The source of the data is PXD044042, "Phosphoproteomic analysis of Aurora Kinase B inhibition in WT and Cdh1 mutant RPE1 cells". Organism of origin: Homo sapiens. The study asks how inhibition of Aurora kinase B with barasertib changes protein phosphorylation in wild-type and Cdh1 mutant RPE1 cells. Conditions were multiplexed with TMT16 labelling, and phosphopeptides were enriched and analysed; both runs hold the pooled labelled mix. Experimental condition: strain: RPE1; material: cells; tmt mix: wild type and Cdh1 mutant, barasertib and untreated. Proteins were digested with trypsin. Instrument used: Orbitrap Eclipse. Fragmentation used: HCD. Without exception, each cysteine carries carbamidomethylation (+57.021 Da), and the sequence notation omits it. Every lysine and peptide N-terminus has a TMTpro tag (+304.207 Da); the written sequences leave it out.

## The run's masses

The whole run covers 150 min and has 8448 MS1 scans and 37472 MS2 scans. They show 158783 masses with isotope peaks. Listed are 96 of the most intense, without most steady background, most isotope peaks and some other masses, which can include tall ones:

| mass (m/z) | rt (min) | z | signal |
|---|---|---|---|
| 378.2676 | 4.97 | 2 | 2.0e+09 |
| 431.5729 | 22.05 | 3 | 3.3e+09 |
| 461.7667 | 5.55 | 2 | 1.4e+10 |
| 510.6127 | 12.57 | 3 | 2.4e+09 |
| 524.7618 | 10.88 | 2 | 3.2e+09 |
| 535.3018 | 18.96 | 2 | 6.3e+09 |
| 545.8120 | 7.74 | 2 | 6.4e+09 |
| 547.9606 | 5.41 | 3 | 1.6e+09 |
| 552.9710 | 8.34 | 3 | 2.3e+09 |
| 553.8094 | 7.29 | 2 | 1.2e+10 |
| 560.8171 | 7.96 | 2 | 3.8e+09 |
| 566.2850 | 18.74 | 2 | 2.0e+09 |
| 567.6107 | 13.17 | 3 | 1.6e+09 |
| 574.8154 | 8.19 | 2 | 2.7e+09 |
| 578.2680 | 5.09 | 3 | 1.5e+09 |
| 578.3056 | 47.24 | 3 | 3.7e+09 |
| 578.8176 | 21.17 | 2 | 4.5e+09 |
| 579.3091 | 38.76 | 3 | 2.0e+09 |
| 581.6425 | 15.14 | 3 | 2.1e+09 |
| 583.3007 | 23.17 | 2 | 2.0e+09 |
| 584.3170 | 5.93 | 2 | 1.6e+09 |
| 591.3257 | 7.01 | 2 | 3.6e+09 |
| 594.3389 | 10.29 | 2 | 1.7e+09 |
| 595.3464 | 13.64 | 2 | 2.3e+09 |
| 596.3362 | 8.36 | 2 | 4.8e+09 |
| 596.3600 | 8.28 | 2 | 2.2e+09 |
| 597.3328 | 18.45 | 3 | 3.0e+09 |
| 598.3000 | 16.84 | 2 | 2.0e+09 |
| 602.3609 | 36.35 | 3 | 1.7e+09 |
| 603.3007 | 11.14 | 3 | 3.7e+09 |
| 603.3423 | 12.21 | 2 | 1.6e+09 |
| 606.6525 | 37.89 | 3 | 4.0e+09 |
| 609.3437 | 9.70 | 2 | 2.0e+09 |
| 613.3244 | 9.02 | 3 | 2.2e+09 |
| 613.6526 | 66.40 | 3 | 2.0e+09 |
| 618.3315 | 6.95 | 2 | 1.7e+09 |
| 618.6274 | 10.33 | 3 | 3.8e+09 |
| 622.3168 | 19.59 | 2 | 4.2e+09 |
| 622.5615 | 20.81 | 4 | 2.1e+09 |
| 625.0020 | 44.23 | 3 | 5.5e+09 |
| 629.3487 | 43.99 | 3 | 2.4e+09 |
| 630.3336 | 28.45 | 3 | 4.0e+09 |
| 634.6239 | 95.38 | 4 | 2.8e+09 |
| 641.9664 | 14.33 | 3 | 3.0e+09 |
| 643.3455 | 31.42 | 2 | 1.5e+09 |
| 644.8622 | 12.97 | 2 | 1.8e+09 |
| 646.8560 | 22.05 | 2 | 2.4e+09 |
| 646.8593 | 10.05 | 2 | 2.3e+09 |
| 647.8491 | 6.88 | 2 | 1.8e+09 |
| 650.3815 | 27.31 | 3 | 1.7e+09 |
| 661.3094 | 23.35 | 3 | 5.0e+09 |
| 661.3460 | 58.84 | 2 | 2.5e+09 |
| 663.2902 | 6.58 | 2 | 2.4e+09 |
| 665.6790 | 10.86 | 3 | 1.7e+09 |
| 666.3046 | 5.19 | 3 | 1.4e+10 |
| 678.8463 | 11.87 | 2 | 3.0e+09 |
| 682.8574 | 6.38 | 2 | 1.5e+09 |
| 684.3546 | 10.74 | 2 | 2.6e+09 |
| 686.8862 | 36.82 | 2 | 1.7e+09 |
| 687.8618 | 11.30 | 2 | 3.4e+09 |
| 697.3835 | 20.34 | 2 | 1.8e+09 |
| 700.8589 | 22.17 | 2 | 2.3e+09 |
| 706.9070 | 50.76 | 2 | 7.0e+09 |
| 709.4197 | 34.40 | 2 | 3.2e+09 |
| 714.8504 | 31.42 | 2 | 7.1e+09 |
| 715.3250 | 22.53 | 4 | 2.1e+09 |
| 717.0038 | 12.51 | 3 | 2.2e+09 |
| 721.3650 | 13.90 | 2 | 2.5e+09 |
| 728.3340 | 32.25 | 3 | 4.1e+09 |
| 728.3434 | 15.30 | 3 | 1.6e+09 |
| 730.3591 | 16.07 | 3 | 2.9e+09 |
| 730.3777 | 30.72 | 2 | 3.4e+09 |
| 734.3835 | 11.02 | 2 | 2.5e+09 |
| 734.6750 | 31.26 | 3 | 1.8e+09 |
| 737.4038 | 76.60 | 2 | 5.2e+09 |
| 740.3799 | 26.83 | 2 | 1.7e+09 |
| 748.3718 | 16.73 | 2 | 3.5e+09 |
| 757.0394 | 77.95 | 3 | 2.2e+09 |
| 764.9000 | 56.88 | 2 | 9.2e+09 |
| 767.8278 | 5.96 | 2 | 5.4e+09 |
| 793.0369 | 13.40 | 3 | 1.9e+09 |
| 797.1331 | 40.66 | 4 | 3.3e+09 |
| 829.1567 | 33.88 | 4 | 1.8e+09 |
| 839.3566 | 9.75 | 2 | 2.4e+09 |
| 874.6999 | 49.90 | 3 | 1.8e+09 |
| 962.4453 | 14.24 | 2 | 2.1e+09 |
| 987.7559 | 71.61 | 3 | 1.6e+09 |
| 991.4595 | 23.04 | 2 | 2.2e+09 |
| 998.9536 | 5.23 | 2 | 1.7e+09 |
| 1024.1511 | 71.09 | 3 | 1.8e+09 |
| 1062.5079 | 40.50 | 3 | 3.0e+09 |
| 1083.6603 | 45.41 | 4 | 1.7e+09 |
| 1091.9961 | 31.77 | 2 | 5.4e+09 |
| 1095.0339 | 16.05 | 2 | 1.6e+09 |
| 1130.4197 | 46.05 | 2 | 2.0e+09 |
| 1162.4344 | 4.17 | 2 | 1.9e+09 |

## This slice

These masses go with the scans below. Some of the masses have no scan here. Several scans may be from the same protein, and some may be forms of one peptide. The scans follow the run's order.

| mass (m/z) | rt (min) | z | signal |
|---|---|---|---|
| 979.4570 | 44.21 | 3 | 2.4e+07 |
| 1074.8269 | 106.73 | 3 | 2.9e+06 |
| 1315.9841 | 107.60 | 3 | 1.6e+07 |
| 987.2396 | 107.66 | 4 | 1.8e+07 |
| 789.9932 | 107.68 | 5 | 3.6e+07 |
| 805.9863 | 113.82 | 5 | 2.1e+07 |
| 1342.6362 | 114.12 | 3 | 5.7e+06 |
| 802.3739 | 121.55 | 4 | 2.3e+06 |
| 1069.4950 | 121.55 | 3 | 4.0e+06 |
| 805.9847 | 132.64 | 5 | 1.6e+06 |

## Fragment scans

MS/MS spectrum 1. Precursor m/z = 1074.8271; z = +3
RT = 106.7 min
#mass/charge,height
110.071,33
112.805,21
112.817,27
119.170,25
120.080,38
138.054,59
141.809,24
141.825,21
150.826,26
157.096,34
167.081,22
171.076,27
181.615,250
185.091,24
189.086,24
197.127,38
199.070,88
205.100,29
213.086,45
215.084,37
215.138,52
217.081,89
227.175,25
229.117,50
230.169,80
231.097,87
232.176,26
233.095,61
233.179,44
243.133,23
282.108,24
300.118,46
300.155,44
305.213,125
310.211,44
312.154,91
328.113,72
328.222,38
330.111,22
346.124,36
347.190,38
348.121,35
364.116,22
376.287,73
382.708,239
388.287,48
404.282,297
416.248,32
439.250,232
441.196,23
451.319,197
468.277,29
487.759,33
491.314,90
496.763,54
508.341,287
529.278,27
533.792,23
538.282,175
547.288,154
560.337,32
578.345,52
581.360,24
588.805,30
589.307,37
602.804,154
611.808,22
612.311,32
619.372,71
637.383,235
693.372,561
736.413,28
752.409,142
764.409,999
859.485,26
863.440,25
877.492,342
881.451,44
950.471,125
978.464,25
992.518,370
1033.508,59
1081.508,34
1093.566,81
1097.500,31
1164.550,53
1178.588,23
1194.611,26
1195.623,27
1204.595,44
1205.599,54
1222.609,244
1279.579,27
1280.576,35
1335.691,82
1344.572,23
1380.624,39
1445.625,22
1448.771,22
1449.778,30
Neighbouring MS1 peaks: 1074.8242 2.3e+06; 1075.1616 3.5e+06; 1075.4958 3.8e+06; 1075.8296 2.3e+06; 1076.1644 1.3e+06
Peak identities:
  451.319 y1 +K
  508.341 y2 +G
  637.383 y3 +E
  752.409 y4 +D
  881.451 y5 +E
  404.282 b1 +V
  491.314 b2 +S
  578.345 b3 +S
  693.372 b4 +D
  764.409 b5 +A
  877.492 b6 +L
  992.518 b7 +D
  1093.566 b8 +T
  1222.609 b9 +E
  1335.691 b10 +L
  1448.771 b11 +L
  619.372 y3-H2O
  863.440 y5-H2O
  950.471 y6-H3PO4
  1081.508 y7-H3PO4
  560.337 b3-H2O
  859.485 b6-H2O
  1204.595 b9-H2O
  376.287 a1
  736.413 a5
  1194.611 a9
  189.086 internal-DT-CO
  197.127 internal-LT-H2O
  199.070 internal-DT-H2O
  213.086 internal-TE-H2O
  215.138 internal-LT
  217.081 internal-DT
  227.175 internal-LL
  229.117 internal-LD
  231.097 internal-TE
  243.133 internal-EL
  300.155 internal-DAL
  310.211 internal-LLT-H2O
  328.113 internal-DTE-H2O
  328.222 internal-LLT
  330.111 internal-TDM-H2O
  346.124 internal-DTE
  348.121 internal-TDM
  364.116 internal-M(ox)TD
  305.213 whole tag
  1195.623 a9 isotope
  1205.599 b9-H2O isotope
  1449.778 b11 isotope
Peptide: VSSDALDTELLTM(ox)TDMMS(ph)EDEGK (fairly confident, 95%)
Source protein: Zinc finger MYM-type protein 2 (ZMYM2, Q9UBW7)

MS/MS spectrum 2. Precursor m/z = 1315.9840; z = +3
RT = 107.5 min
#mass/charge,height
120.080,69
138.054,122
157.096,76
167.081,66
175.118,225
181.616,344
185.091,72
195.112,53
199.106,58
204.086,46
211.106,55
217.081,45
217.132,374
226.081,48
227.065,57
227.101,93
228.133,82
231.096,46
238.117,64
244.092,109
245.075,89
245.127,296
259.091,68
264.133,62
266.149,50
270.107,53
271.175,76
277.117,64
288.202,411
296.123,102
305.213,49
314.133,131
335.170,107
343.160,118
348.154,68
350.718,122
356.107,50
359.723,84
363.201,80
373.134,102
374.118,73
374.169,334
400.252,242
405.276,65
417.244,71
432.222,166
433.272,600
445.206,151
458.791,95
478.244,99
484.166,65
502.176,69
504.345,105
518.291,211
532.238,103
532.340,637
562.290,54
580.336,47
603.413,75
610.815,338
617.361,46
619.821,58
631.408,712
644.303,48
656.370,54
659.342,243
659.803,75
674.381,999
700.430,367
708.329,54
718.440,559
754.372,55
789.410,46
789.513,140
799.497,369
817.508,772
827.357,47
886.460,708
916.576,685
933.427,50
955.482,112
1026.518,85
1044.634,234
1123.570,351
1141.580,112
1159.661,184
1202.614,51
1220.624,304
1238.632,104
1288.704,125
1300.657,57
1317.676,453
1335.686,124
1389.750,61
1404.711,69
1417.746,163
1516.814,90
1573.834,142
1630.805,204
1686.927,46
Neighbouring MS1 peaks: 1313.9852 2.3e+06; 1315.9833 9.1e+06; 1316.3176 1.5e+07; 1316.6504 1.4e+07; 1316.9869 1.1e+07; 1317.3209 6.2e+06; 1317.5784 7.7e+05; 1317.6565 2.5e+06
Peak identities:
  175.118 y1 +R
  288.202 y2 +I
  417.244 y3 +E
  518.291 y4 +T
  617.361 y5 +V
  674.381 y6 +G
  789.410 y7 +D
  886.460 y8 +P
  659.803 y12++
  708.329 y13++ +P
  433.272 b1 +Q
  532.340 b2 +V
  631.408 b3 +V
  718.440 b4 +S
  817.508 b5 +V
  916.576 b6 +V
  1044.634 b7 +Q
  1159.661 b8 +D
  1288.704 b9 +E
  1417.746 b10 +E
  1516.814 b11 +V
  1573.834 b12 +G
  1686.927 b13 +L
  271.175 y2-NH3
  656.370 y6-H2O
  955.482 y9-H3PO4
  478.244 y9-H3PO4++
  1026.518 y10-H3PO4
  1123.570 y11-H3PO4
  562.290 y11-H3PO4++
  1220.624 y12-H3PO4
  610.815 y12-H3PO4++
  1317.676 y13-H3PO4
  659.342 y13-H3PO4++
  1404.711 y14-H3PO4
  1630.805 y16-H3PO4
  700.430 b4-H2O
  799.497 b5-H2O
  405.276 a1
  504.345 a2
  603.413 a3
  789.513 a5
  1389.750 a10
  157.096 internal-VG
  167.081 internal-SP-H2O
  185.091 internal-SP
  195.112 internal-PP
  199.106 internal-PE-CO
  217.081 internal-ES
  217.132 internal-PF-CO
  227.065 internal-DE-H2O
  227.101 internal-PE
  228.133 internal-VQ
  231.096 internal-TE
  244.092 internal-QD
  245.075 internal-DE
  245.127 internal-PF
  259.091 internal-EE
  266.149 internal-PPA
  270.107 internal-PDG
  277.117 internal-FE
  296.123 internal-SPE-H2O
  314.133 internal-SPE
  343.160 internal-VQD
  348.154 internal-FEA
  356.107 internal-DEE-H2O
  363.201 internal-PPPA
  373.134 internal-QDE
  374.118 internal-DEE
  374.169 internal-PFE
  445.206 internal-PFEA
  502.176 internal-QDEE
  532.238 internal-PFEAS
  120.080 imm F
  305.213 whole tag
Peptide: QVVSVVQDEEVGLPFEASPESPPPAS(ph)PDGVTEIR (confident, 99%)
Source protein: Protein Niban 2 (NIBAN2, Q96TA1)

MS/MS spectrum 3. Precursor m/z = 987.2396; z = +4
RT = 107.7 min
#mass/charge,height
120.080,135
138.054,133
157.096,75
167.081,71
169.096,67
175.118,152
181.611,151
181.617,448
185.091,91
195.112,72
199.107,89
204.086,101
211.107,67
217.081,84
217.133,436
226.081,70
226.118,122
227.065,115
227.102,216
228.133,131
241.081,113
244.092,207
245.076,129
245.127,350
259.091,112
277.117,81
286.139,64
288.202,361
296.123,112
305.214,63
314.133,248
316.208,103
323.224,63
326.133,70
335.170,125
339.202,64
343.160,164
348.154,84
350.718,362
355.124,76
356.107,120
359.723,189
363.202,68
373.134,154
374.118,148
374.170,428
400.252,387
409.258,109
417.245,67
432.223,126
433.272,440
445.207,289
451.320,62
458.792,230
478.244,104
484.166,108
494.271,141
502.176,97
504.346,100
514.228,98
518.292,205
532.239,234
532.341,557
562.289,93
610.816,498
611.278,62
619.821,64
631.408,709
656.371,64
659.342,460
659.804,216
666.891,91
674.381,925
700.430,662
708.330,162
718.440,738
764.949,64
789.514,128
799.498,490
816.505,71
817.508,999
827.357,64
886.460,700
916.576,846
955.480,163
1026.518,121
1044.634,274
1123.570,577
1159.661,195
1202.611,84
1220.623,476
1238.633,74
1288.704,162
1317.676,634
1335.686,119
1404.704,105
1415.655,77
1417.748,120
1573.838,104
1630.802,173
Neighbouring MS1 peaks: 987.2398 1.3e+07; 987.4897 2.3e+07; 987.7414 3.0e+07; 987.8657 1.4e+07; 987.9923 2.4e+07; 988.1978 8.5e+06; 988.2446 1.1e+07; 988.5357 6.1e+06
The same neutral mass as scan 2, at another charge and at about the same time. The peaks in common include scan 2's y1, y2, y3, y4, y6, y8, y12++ and y13++.
Peak identities:
  175.118 y1 +R
  288.202 y2 +I
  417.245 y3 +E
  518.292 y4 +T
  674.381 y6 +GV
  886.460 y8 +PD
  611.278 y11++ +PAS(ph)
  659.804 y12++ +P
  1415.655 y13 +P
  708.330 y13++
  433.272 b1 +Q
  532.341 b2 +V
  631.408 b3 +V
  718.440 b4 +S
  817.508 b5 +V
  916.576 b6 +V
  1044.634 b7 +Q
  1159.661 b8 +D
  1288.704 b9 +E
  1417.748 b10 +E
  1573.838 b12 +VG
  656.371 y6-H2O
  955.480 y9-H3PO4
  478.244 y9-H3PO4++
  1026.518 y10-H3PO4
  1123.570 y11-H3PO4
  562.289 y11-H3PO4++
  1220.623 y12-H3PO4
  610.816 y12-H3PO4++
  1317.676 y13-H3PO4
  659.342 y13-H3PO4++
  1404.704 y14-H3PO4
  1630.802 y16-H3PO4
  700.430 b4-H2O
  799.498 b5-H2O
  504.346 a2
  789.514 a5
  157.096 internal-VG
  167.081 internal-SP-H2O
  169.096 internal-PA
  185.091 internal-SP
  195.112 internal-PP
  199.107 internal-PE-CO
  217.081 internal-ES
  217.133 internal-PF-CO
  227.065 internal-DE-H2O
  227.102 internal-PE
  228.133 internal-VQ
  241.081 internal-EE-H2O
  244.092 internal-QD
  245.076 internal-DE
  245.127 internal-PF
  259.091 internal-EE
  277.117 internal-FE
  286.139 internal-EVG
  296.123 internal-SPE-H2O
  314.133 internal-SPE
  343.160 internal-VQD
  348.154 internal-FEA
  355.124 internal-QDE-H2O
  356.107 internal-DEE-H2O
  363.202 internal-PPPA
  373.134 internal-QDE
  374.118 internal-DEE
  374.170 internal-PFE
  445.207 internal-PFEA
  502.176 internal-QDEE
  532.239 internal-PFEAS
  120.080 imm F
  305.214 whole tag
Peptide: QVVSVVQDEEVGLPFEASPESPPPAS(ph)PDGVTEIR (confident, 99%)
Source protein: Protein Niban 2 (NIBAN2, Q96TA1)

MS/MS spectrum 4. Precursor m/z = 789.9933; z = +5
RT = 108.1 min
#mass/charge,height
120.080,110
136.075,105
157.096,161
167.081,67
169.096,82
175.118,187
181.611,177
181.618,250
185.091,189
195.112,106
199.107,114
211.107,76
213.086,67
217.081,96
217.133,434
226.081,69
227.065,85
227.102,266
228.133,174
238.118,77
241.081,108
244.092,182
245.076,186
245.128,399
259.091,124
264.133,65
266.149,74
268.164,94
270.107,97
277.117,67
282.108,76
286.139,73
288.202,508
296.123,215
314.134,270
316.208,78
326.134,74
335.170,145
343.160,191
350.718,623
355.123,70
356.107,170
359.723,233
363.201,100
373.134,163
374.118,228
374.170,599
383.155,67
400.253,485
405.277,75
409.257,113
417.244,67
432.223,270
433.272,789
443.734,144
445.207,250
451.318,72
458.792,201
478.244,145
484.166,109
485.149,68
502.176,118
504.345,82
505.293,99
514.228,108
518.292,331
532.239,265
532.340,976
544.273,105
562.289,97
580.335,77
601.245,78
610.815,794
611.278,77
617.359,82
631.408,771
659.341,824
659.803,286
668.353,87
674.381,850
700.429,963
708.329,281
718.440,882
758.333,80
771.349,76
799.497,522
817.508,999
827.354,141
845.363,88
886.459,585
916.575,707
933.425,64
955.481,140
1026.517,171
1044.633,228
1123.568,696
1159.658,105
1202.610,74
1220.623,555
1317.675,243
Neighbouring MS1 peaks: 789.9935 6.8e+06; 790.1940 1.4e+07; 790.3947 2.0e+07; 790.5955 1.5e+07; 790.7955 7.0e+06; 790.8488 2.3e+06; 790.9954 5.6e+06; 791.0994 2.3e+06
The same neutral mass as scan 2, in a different charge state. Shared peaks include that scan's y2, y3, y4, y5, y6, y8, y12++ and y13++.
Peak identities:
  175.118 y1 +R
  288.202 y2 +I
  417.244 y3 +E
  518.292 y4 +T
  617.359 y5 +V
  674.381 y6 +G
  886.459 y8 +PD
  443.734 y8++
  611.278 y11++ +PAS(ph)
  659.803 y12++ +P
  708.329 y13++ +P
  433.272 b1 +Q
  532.340 b2 +V
  631.408 b3 +V
  718.440 b4 +S
  817.508 b5 +V
  916.575 b6 +V
  1044.633 b7 +Q
  1159.658 b8 +D
  955.481 y9-H3PO4
  478.244 y9-H3PO4++
  1026.517 y10-H3PO4
  1123.568 y11-H3PO4
  562.289 y11-H3PO4++
  1220.623 y12-H3PO4
  610.815 y12-H3PO4++
  1317.675 y13-H3PO4
  659.341 y13-H3PO4++
  700.429 b4-H2O
  799.497 b5-H2O
  405.277 a1
  504.345 a2
  157.096 internal-VG
  167.081 internal-SP-H2O
  169.096 internal-PA
  185.091 internal-SP
  195.112 internal-PP
  199.107 internal-PE-CO
  213.086 internal-PD
  217.081 internal-ES
  217.133 internal-PF-CO
  227.065 internal-DE-H2O
  227.102 internal-PE
  228.133 internal-VQ
  241.081 internal-EE-H2O
  244.092 internal-QD
  245.076 internal-DE
  245.128 internal-PF
  259.091 internal-EE
  266.149 internal-PPA
  268.164 internal-GLP
  270.107 internal-PDG
  277.117 internal-FE
  286.139 internal-EVG
  296.123 internal-SPE-H2O
  314.134 internal-SPE
  343.160 internal-VQD
  355.123 internal-QDE-H2O
  356.107 internal-DEE-H2O
  363.201 internal-PPPA
  373.134 internal-QDE
  374.118 internal-DEE
  374.170 internal-PFE
  445.207 internal-PFEA
  502.176 internal-QDEE
  532.239 internal-PFEAS
  120.080 imm F
Peptide: QVVSVVQDEEVGLPFEASPESPPPAS(ph)PDGVTEIR (confident, 99%)
Source protein: Protein Niban 2 (NIBAN2, Q96TA1)

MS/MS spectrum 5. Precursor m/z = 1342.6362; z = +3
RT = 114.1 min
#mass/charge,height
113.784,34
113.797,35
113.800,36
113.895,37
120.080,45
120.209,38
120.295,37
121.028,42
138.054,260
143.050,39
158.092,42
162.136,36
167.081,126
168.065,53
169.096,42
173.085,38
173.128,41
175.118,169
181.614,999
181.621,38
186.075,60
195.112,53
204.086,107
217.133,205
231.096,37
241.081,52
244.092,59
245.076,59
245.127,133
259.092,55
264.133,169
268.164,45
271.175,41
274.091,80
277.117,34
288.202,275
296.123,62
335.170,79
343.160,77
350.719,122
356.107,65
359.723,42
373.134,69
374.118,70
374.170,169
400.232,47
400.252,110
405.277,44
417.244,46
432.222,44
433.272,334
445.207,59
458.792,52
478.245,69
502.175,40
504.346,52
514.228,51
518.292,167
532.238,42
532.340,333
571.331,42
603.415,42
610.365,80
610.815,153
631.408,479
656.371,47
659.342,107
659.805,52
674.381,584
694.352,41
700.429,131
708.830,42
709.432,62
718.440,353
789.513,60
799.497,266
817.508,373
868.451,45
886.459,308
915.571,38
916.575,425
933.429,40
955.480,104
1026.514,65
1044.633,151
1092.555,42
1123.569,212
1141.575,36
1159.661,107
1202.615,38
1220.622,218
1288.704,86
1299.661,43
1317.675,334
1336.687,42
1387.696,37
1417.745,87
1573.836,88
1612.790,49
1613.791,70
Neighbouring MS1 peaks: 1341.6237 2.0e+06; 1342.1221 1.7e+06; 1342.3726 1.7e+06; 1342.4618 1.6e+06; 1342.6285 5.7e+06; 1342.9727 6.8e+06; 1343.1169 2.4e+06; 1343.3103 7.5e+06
Relative to scan 2, the neutral mass is about 79.96 Da heavier. Recurring here: scan 2's b12, y1, y2, y3, y4, y6, y8 and y12++.
Peak identities:
  175.118 y1 +R
  288.202 y2 +I
  417.244 y3 +E
  518.292 y4 +T
  674.381 y6 +GV
  886.459 y8 +PD
  659.805 y12++
  433.272 b1 +Q
  532.340 b2 +V
  631.408 b3 +V
  718.440 b4 +S
  817.508 b5 +V
  916.575 b6 +V
  1044.633 b7 +Q
  1159.661 b8 +D
  1288.704 b9 +E
  1417.745 b10 +E
  1573.836 b12 +VG
  158.092 y1-NH3
  271.175 y2-NH3
  656.371 y6-H2O
  868.451 y8-H2O
  955.480 y9-H3PO4
  478.245 y9-H3PO4++
  1026.514 y10-H3PO4
  1123.569 y11-H3PO4
  1220.622 y12-H3PO4
  610.815 y12-H3PO4++
  1317.675 y13-H3PO4
  659.342 y13-H3PO4++
  700.429 b4-H2O
  799.497 b5-H2O
  405.277 a1
  504.346 a2
  603.415 a3
  789.513 a5
  169.096 internal-PA
  195.112 internal-PP
  217.133 internal-PF-CO
  231.096 internal-TE
  241.081 internal-EE-H2O
  244.092 internal-QD
  245.076 internal-DE
  245.127 internal-PF
  259.092 internal-EE
  268.164 internal-GLP
  277.117 internal-FE
  343.160 internal-VQD
  356.107 internal-DEE-H2O
  373.134 internal-QDE
  374.118 internal-DEE
  374.170 internal-PFE
  445.207 internal-PFEA
  502.175 internal-QDEE
  532.238 internal-PFEAS
  120.080 imm F
Peptide: QVVSVVQDEEVGLPFEASPES(ph)PPPAS(ph)PDGVTEIR (leaning, 80%); QVVSVVQDEEVGLPFEAS(ph)PESPPPAS(ph)PDGVTEIR (doubtful, 15%)
Positional isomers that this scan does not fully resolve.
Source protein: Protein Niban 2 (NIBAN2, Q96TA1)

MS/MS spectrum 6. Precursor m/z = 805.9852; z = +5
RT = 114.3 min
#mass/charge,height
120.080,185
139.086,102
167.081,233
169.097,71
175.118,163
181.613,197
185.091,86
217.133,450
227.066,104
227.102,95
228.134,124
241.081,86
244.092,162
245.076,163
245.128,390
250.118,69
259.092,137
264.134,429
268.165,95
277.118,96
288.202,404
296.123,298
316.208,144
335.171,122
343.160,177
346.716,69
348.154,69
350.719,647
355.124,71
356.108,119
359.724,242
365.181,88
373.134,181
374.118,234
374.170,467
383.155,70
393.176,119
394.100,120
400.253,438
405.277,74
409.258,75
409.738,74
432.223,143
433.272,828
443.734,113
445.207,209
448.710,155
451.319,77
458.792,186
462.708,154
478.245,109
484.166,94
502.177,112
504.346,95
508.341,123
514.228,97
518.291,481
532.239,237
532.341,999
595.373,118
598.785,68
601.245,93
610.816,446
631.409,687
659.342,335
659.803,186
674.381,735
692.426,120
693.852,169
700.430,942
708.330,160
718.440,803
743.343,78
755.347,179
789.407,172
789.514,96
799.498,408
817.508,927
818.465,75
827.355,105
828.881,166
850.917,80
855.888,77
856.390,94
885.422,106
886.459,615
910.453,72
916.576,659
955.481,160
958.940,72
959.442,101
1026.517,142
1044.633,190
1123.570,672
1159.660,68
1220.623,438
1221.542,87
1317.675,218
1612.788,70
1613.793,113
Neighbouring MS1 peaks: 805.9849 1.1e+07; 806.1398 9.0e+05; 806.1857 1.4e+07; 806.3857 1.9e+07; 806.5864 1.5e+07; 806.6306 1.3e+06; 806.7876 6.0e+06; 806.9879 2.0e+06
Compared with scan 2, the neutral mass is about 79.96 Da heavier. Shared peaks include that scan's y1, y2, y4, y6, y7, y8, y12++ and y13++.
Peak identities:
  175.118 y1 +R
  288.202 y2 +I
  518.291 y4 +TE
  674.381 y6 +GV
  789.407 y7 +D
  886.459 y8 +P
  443.734 y8++
  1221.542 y11 +PAS(ph)
  659.803 y12++ +P
  708.330 y13++ +P
  433.272 b1 +Q
  532.341 b2 +V
  631.409 b3 +V
  718.440 b4 +S
  817.508 b5 +V
  916.576 b6 +V
  1044.633 b7 +Q
  1159.660 b8 +D
  955.481 y9-H3PO4
  478.245 y9-H3PO4++
  1026.517 y10-H3PO4
  1123.570 y11-H3PO4
  1220.623 y12-H3PO4
  610.816 y12-H3PO4++
  1317.675 y13-H3PO4
  659.342 y13-H3PO4++
  855.888 y16-H3PO4++
  700.430 b4-H2O
  799.498 b5-H2O
  405.277 a1
  504.346 a2
  789.514 a5
  167.081 internal-SP-H2O
  169.097 internal-PA
  185.091 internal-SP
  217.133 internal-PF-CO
  227.066 internal-DE-H2O
  227.102 internal-PE
  228.134 internal-VQ
  241.081 internal-EE-H2O
  244.092 internal-QD
  245.076 internal-DE
  245.128 internal-PF
  259.092 internal-EE
  268.165 internal-GLP
  277.118 internal-FE
  343.160 internal-VQD
  348.154 internal-FEA
  355.124 internal-QDE-H2O
  356.108 internal-DEE-H2O
  373.134 internal-QDE
  374.118 internal-DEE
  374.170 internal-PFE
  394.100 internal-PES(ph)
  445.207 internal-PFEA
  502.177 internal-QDEE
  532.239 internal-PFEAS
  120.080 imm F
  856.390 y16-H3PO4++ isotope
Peptide: QVVSVVQDEEVGLPFEASPES(ph)PPPAS(ph)PDGVTEIR (leaning, 75%); QVVSVVQDEEVGLPFEAS(ph)PESPPPAS(ph)PDGVTEIR (doubtful, 25%)
Positional isomers that this scan does not fully resolve.
Source protein: Protein Niban 2 (NIBAN2, Q96TA1)

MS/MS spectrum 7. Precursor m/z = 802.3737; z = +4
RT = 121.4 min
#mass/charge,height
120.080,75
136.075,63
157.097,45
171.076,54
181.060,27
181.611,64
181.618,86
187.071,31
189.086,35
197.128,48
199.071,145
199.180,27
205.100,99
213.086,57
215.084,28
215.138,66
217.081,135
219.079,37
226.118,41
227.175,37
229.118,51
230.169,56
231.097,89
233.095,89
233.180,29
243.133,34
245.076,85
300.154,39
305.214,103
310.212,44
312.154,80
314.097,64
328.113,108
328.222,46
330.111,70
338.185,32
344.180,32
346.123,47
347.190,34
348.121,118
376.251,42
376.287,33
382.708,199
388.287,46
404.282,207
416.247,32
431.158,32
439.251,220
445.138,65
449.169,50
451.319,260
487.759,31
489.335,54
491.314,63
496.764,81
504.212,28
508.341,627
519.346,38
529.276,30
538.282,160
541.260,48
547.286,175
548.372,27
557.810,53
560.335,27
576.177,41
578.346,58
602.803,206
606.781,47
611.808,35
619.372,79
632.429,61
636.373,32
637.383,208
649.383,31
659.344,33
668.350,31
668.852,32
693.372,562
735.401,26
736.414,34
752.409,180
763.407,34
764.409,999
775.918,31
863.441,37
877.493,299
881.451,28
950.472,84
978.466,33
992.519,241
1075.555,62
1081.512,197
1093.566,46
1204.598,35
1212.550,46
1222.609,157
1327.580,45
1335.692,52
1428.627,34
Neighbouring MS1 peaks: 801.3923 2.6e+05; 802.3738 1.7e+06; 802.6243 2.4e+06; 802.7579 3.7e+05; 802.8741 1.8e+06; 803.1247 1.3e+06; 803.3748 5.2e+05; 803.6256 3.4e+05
Compared with scan 1, this peptide measures about 15.99 Da lighter. The peaks in common include scan 1's b8, b9, b10, y1, y2, y3, y4 and y5.
Peak identities:
  451.319 y1 +K
  508.341 y2 +G
  637.383 y3 +E
  752.409 y4 +D
  881.451 y5 +E
  404.282 b1 +V
  491.314 b2 +S
  578.346 b3 +S
  693.372 b4 +D
  764.409 b5 +A
  877.493 b6 +L
  992.519 b7 +D
  1093.566 b8 +T
  1222.609 b9 +E
  1335.692 b10 +L
  619.372 y3-H2O
  863.441 y5-H2O
  950.472 y6-H3PO4
  1081.512 y7-H3PO4
  541.260 y7-H3PO4++
  1212.550 y8-H3PO4
  606.781 y8-H3PO4++
  1327.580 y9-H3PO4
  1428.627 y10-H3PO4
  560.335 b3-H2O
  1075.555 b8-H2O
  1204.598 b9-H2O
  376.287 a1
  736.414 a5
  187.071 internal-DA
  189.086 internal-DT-CO
  197.128 internal-LT-H2O
  199.071 internal-DT-H2O
  199.180 internal-LL-CO
  205.100 internal-TM-CO
  213.086 internal-TE-H2O
  215.084 internal-TM-H2O
  215.138 internal-LT
  217.081 internal-DT
  227.175 internal-LL
  229.118 internal-LD
  231.097 internal-TE
  233.095 internal-TM
  243.133 internal-EL
  245.076 internal-ED
  300.154 internal-DAL
  310.212 internal-LLT-H2O
  328.113 internal-DTE-H2O
  328.222 internal-LLT
  330.111 internal-MTD-H2O
  344.180 internal-TEL
  346.123 internal-DTE
  348.121 internal-MTD
  449.169 internal-TMTD
  305.214 whole tag
Peptide: VSSDALDTELLTMTDMMS(ph)EDEGK (confident, 99%)
Source protein: Zinc finger MYM-type protein 2 (ZMYM2, Q9UBW7)

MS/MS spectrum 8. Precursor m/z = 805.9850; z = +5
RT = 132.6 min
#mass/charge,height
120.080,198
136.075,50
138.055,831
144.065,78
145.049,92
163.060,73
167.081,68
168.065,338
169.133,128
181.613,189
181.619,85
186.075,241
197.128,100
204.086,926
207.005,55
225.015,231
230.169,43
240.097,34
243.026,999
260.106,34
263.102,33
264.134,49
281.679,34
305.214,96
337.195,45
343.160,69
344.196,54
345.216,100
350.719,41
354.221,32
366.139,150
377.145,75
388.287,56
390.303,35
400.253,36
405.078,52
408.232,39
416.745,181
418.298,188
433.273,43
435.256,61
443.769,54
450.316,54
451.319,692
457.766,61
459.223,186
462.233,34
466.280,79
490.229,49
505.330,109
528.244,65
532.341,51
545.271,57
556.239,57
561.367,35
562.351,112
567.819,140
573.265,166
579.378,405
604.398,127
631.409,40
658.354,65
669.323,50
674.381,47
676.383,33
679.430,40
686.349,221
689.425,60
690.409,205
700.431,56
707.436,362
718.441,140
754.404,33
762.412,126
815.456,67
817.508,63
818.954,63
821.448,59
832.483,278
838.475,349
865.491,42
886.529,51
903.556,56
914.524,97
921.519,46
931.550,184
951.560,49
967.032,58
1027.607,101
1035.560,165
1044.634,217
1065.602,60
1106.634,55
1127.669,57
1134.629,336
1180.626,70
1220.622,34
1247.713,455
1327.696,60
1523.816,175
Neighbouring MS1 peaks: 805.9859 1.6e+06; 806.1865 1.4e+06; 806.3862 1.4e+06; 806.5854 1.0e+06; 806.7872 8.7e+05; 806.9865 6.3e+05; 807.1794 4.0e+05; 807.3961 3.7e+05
Peak identities:
  674.381 y6
  433.273 b1 +Q
  532.341 b2 +V
  631.409 b3 +V
  718.441 b4 +S
  817.508 b5 +V
  1044.634 b7 +VQ
  1220.622 y12-H2O
  700.431 b4-H2O
  1027.607 b7-NH3
  120.080 imm F
  305.214 whole tag
Peptide: QVVSVVQDEEVGLPFEAS(ph)PES(ph)PPPASPDGVTEIR (doubtful, 25%); QVVSVVQDEEVGLPFEASPES(ph)PPPAS(ph)PDGVTEIR (doubtful, 20%); QVVSVVQDEEVGLPFEAS(ph)PESPPPAS(ph)PDGVTEIR (doubtful, 10%); none of these (tentative, 45%)
Positional isomers that this scan does not fully resolve.
Source protein: Protein Niban 2 (NIBAN2, Q96TA1), if the peptide is right

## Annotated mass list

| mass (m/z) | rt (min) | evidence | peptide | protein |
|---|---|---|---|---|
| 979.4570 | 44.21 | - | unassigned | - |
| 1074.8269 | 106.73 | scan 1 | VSSDALDTELLTM(ox)TDMMS(ph)EDEGK | ZMYM2 |
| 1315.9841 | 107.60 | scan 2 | QVVSVVQDEEVGLPFEASPESPPPAS(ph)PDGVTEIR | NIBAN2 |
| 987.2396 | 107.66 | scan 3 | QVVSVVQDEEVGLPFEASPESPPPAS(ph)PDGVTEIR | NIBAN2 |
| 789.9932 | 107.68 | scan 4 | QVVSVVQDEEVGLPFEASPESPPPAS(ph)PDGVTEIR | NIBAN2 |
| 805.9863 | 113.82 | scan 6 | QVVSVVQDEEVGLPFEASPES(ph)PPPAS(ph)PDGVTEIR (site uncertain) | NIBAN2 |
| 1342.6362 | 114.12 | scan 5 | QVVSVVQDEEVGLPFEASPES(ph)PPPAS(ph)PDGVTEIR (site uncertain) | NIBAN2 |
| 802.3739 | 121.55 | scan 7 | VSSDALDTELLTMTDMMS(ph)EDEGK | ZMYM2 |
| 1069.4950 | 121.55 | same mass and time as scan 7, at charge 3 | VSSDALDTELLTMTDMMS(ph)EDEGK | ZMYM2 |
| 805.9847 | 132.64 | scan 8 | QVVSVVQDEEVGLPFEAS(ph)PES(ph)PPPASPDGVTEIR (only a guess) | NIBAN2, if the peptide is right |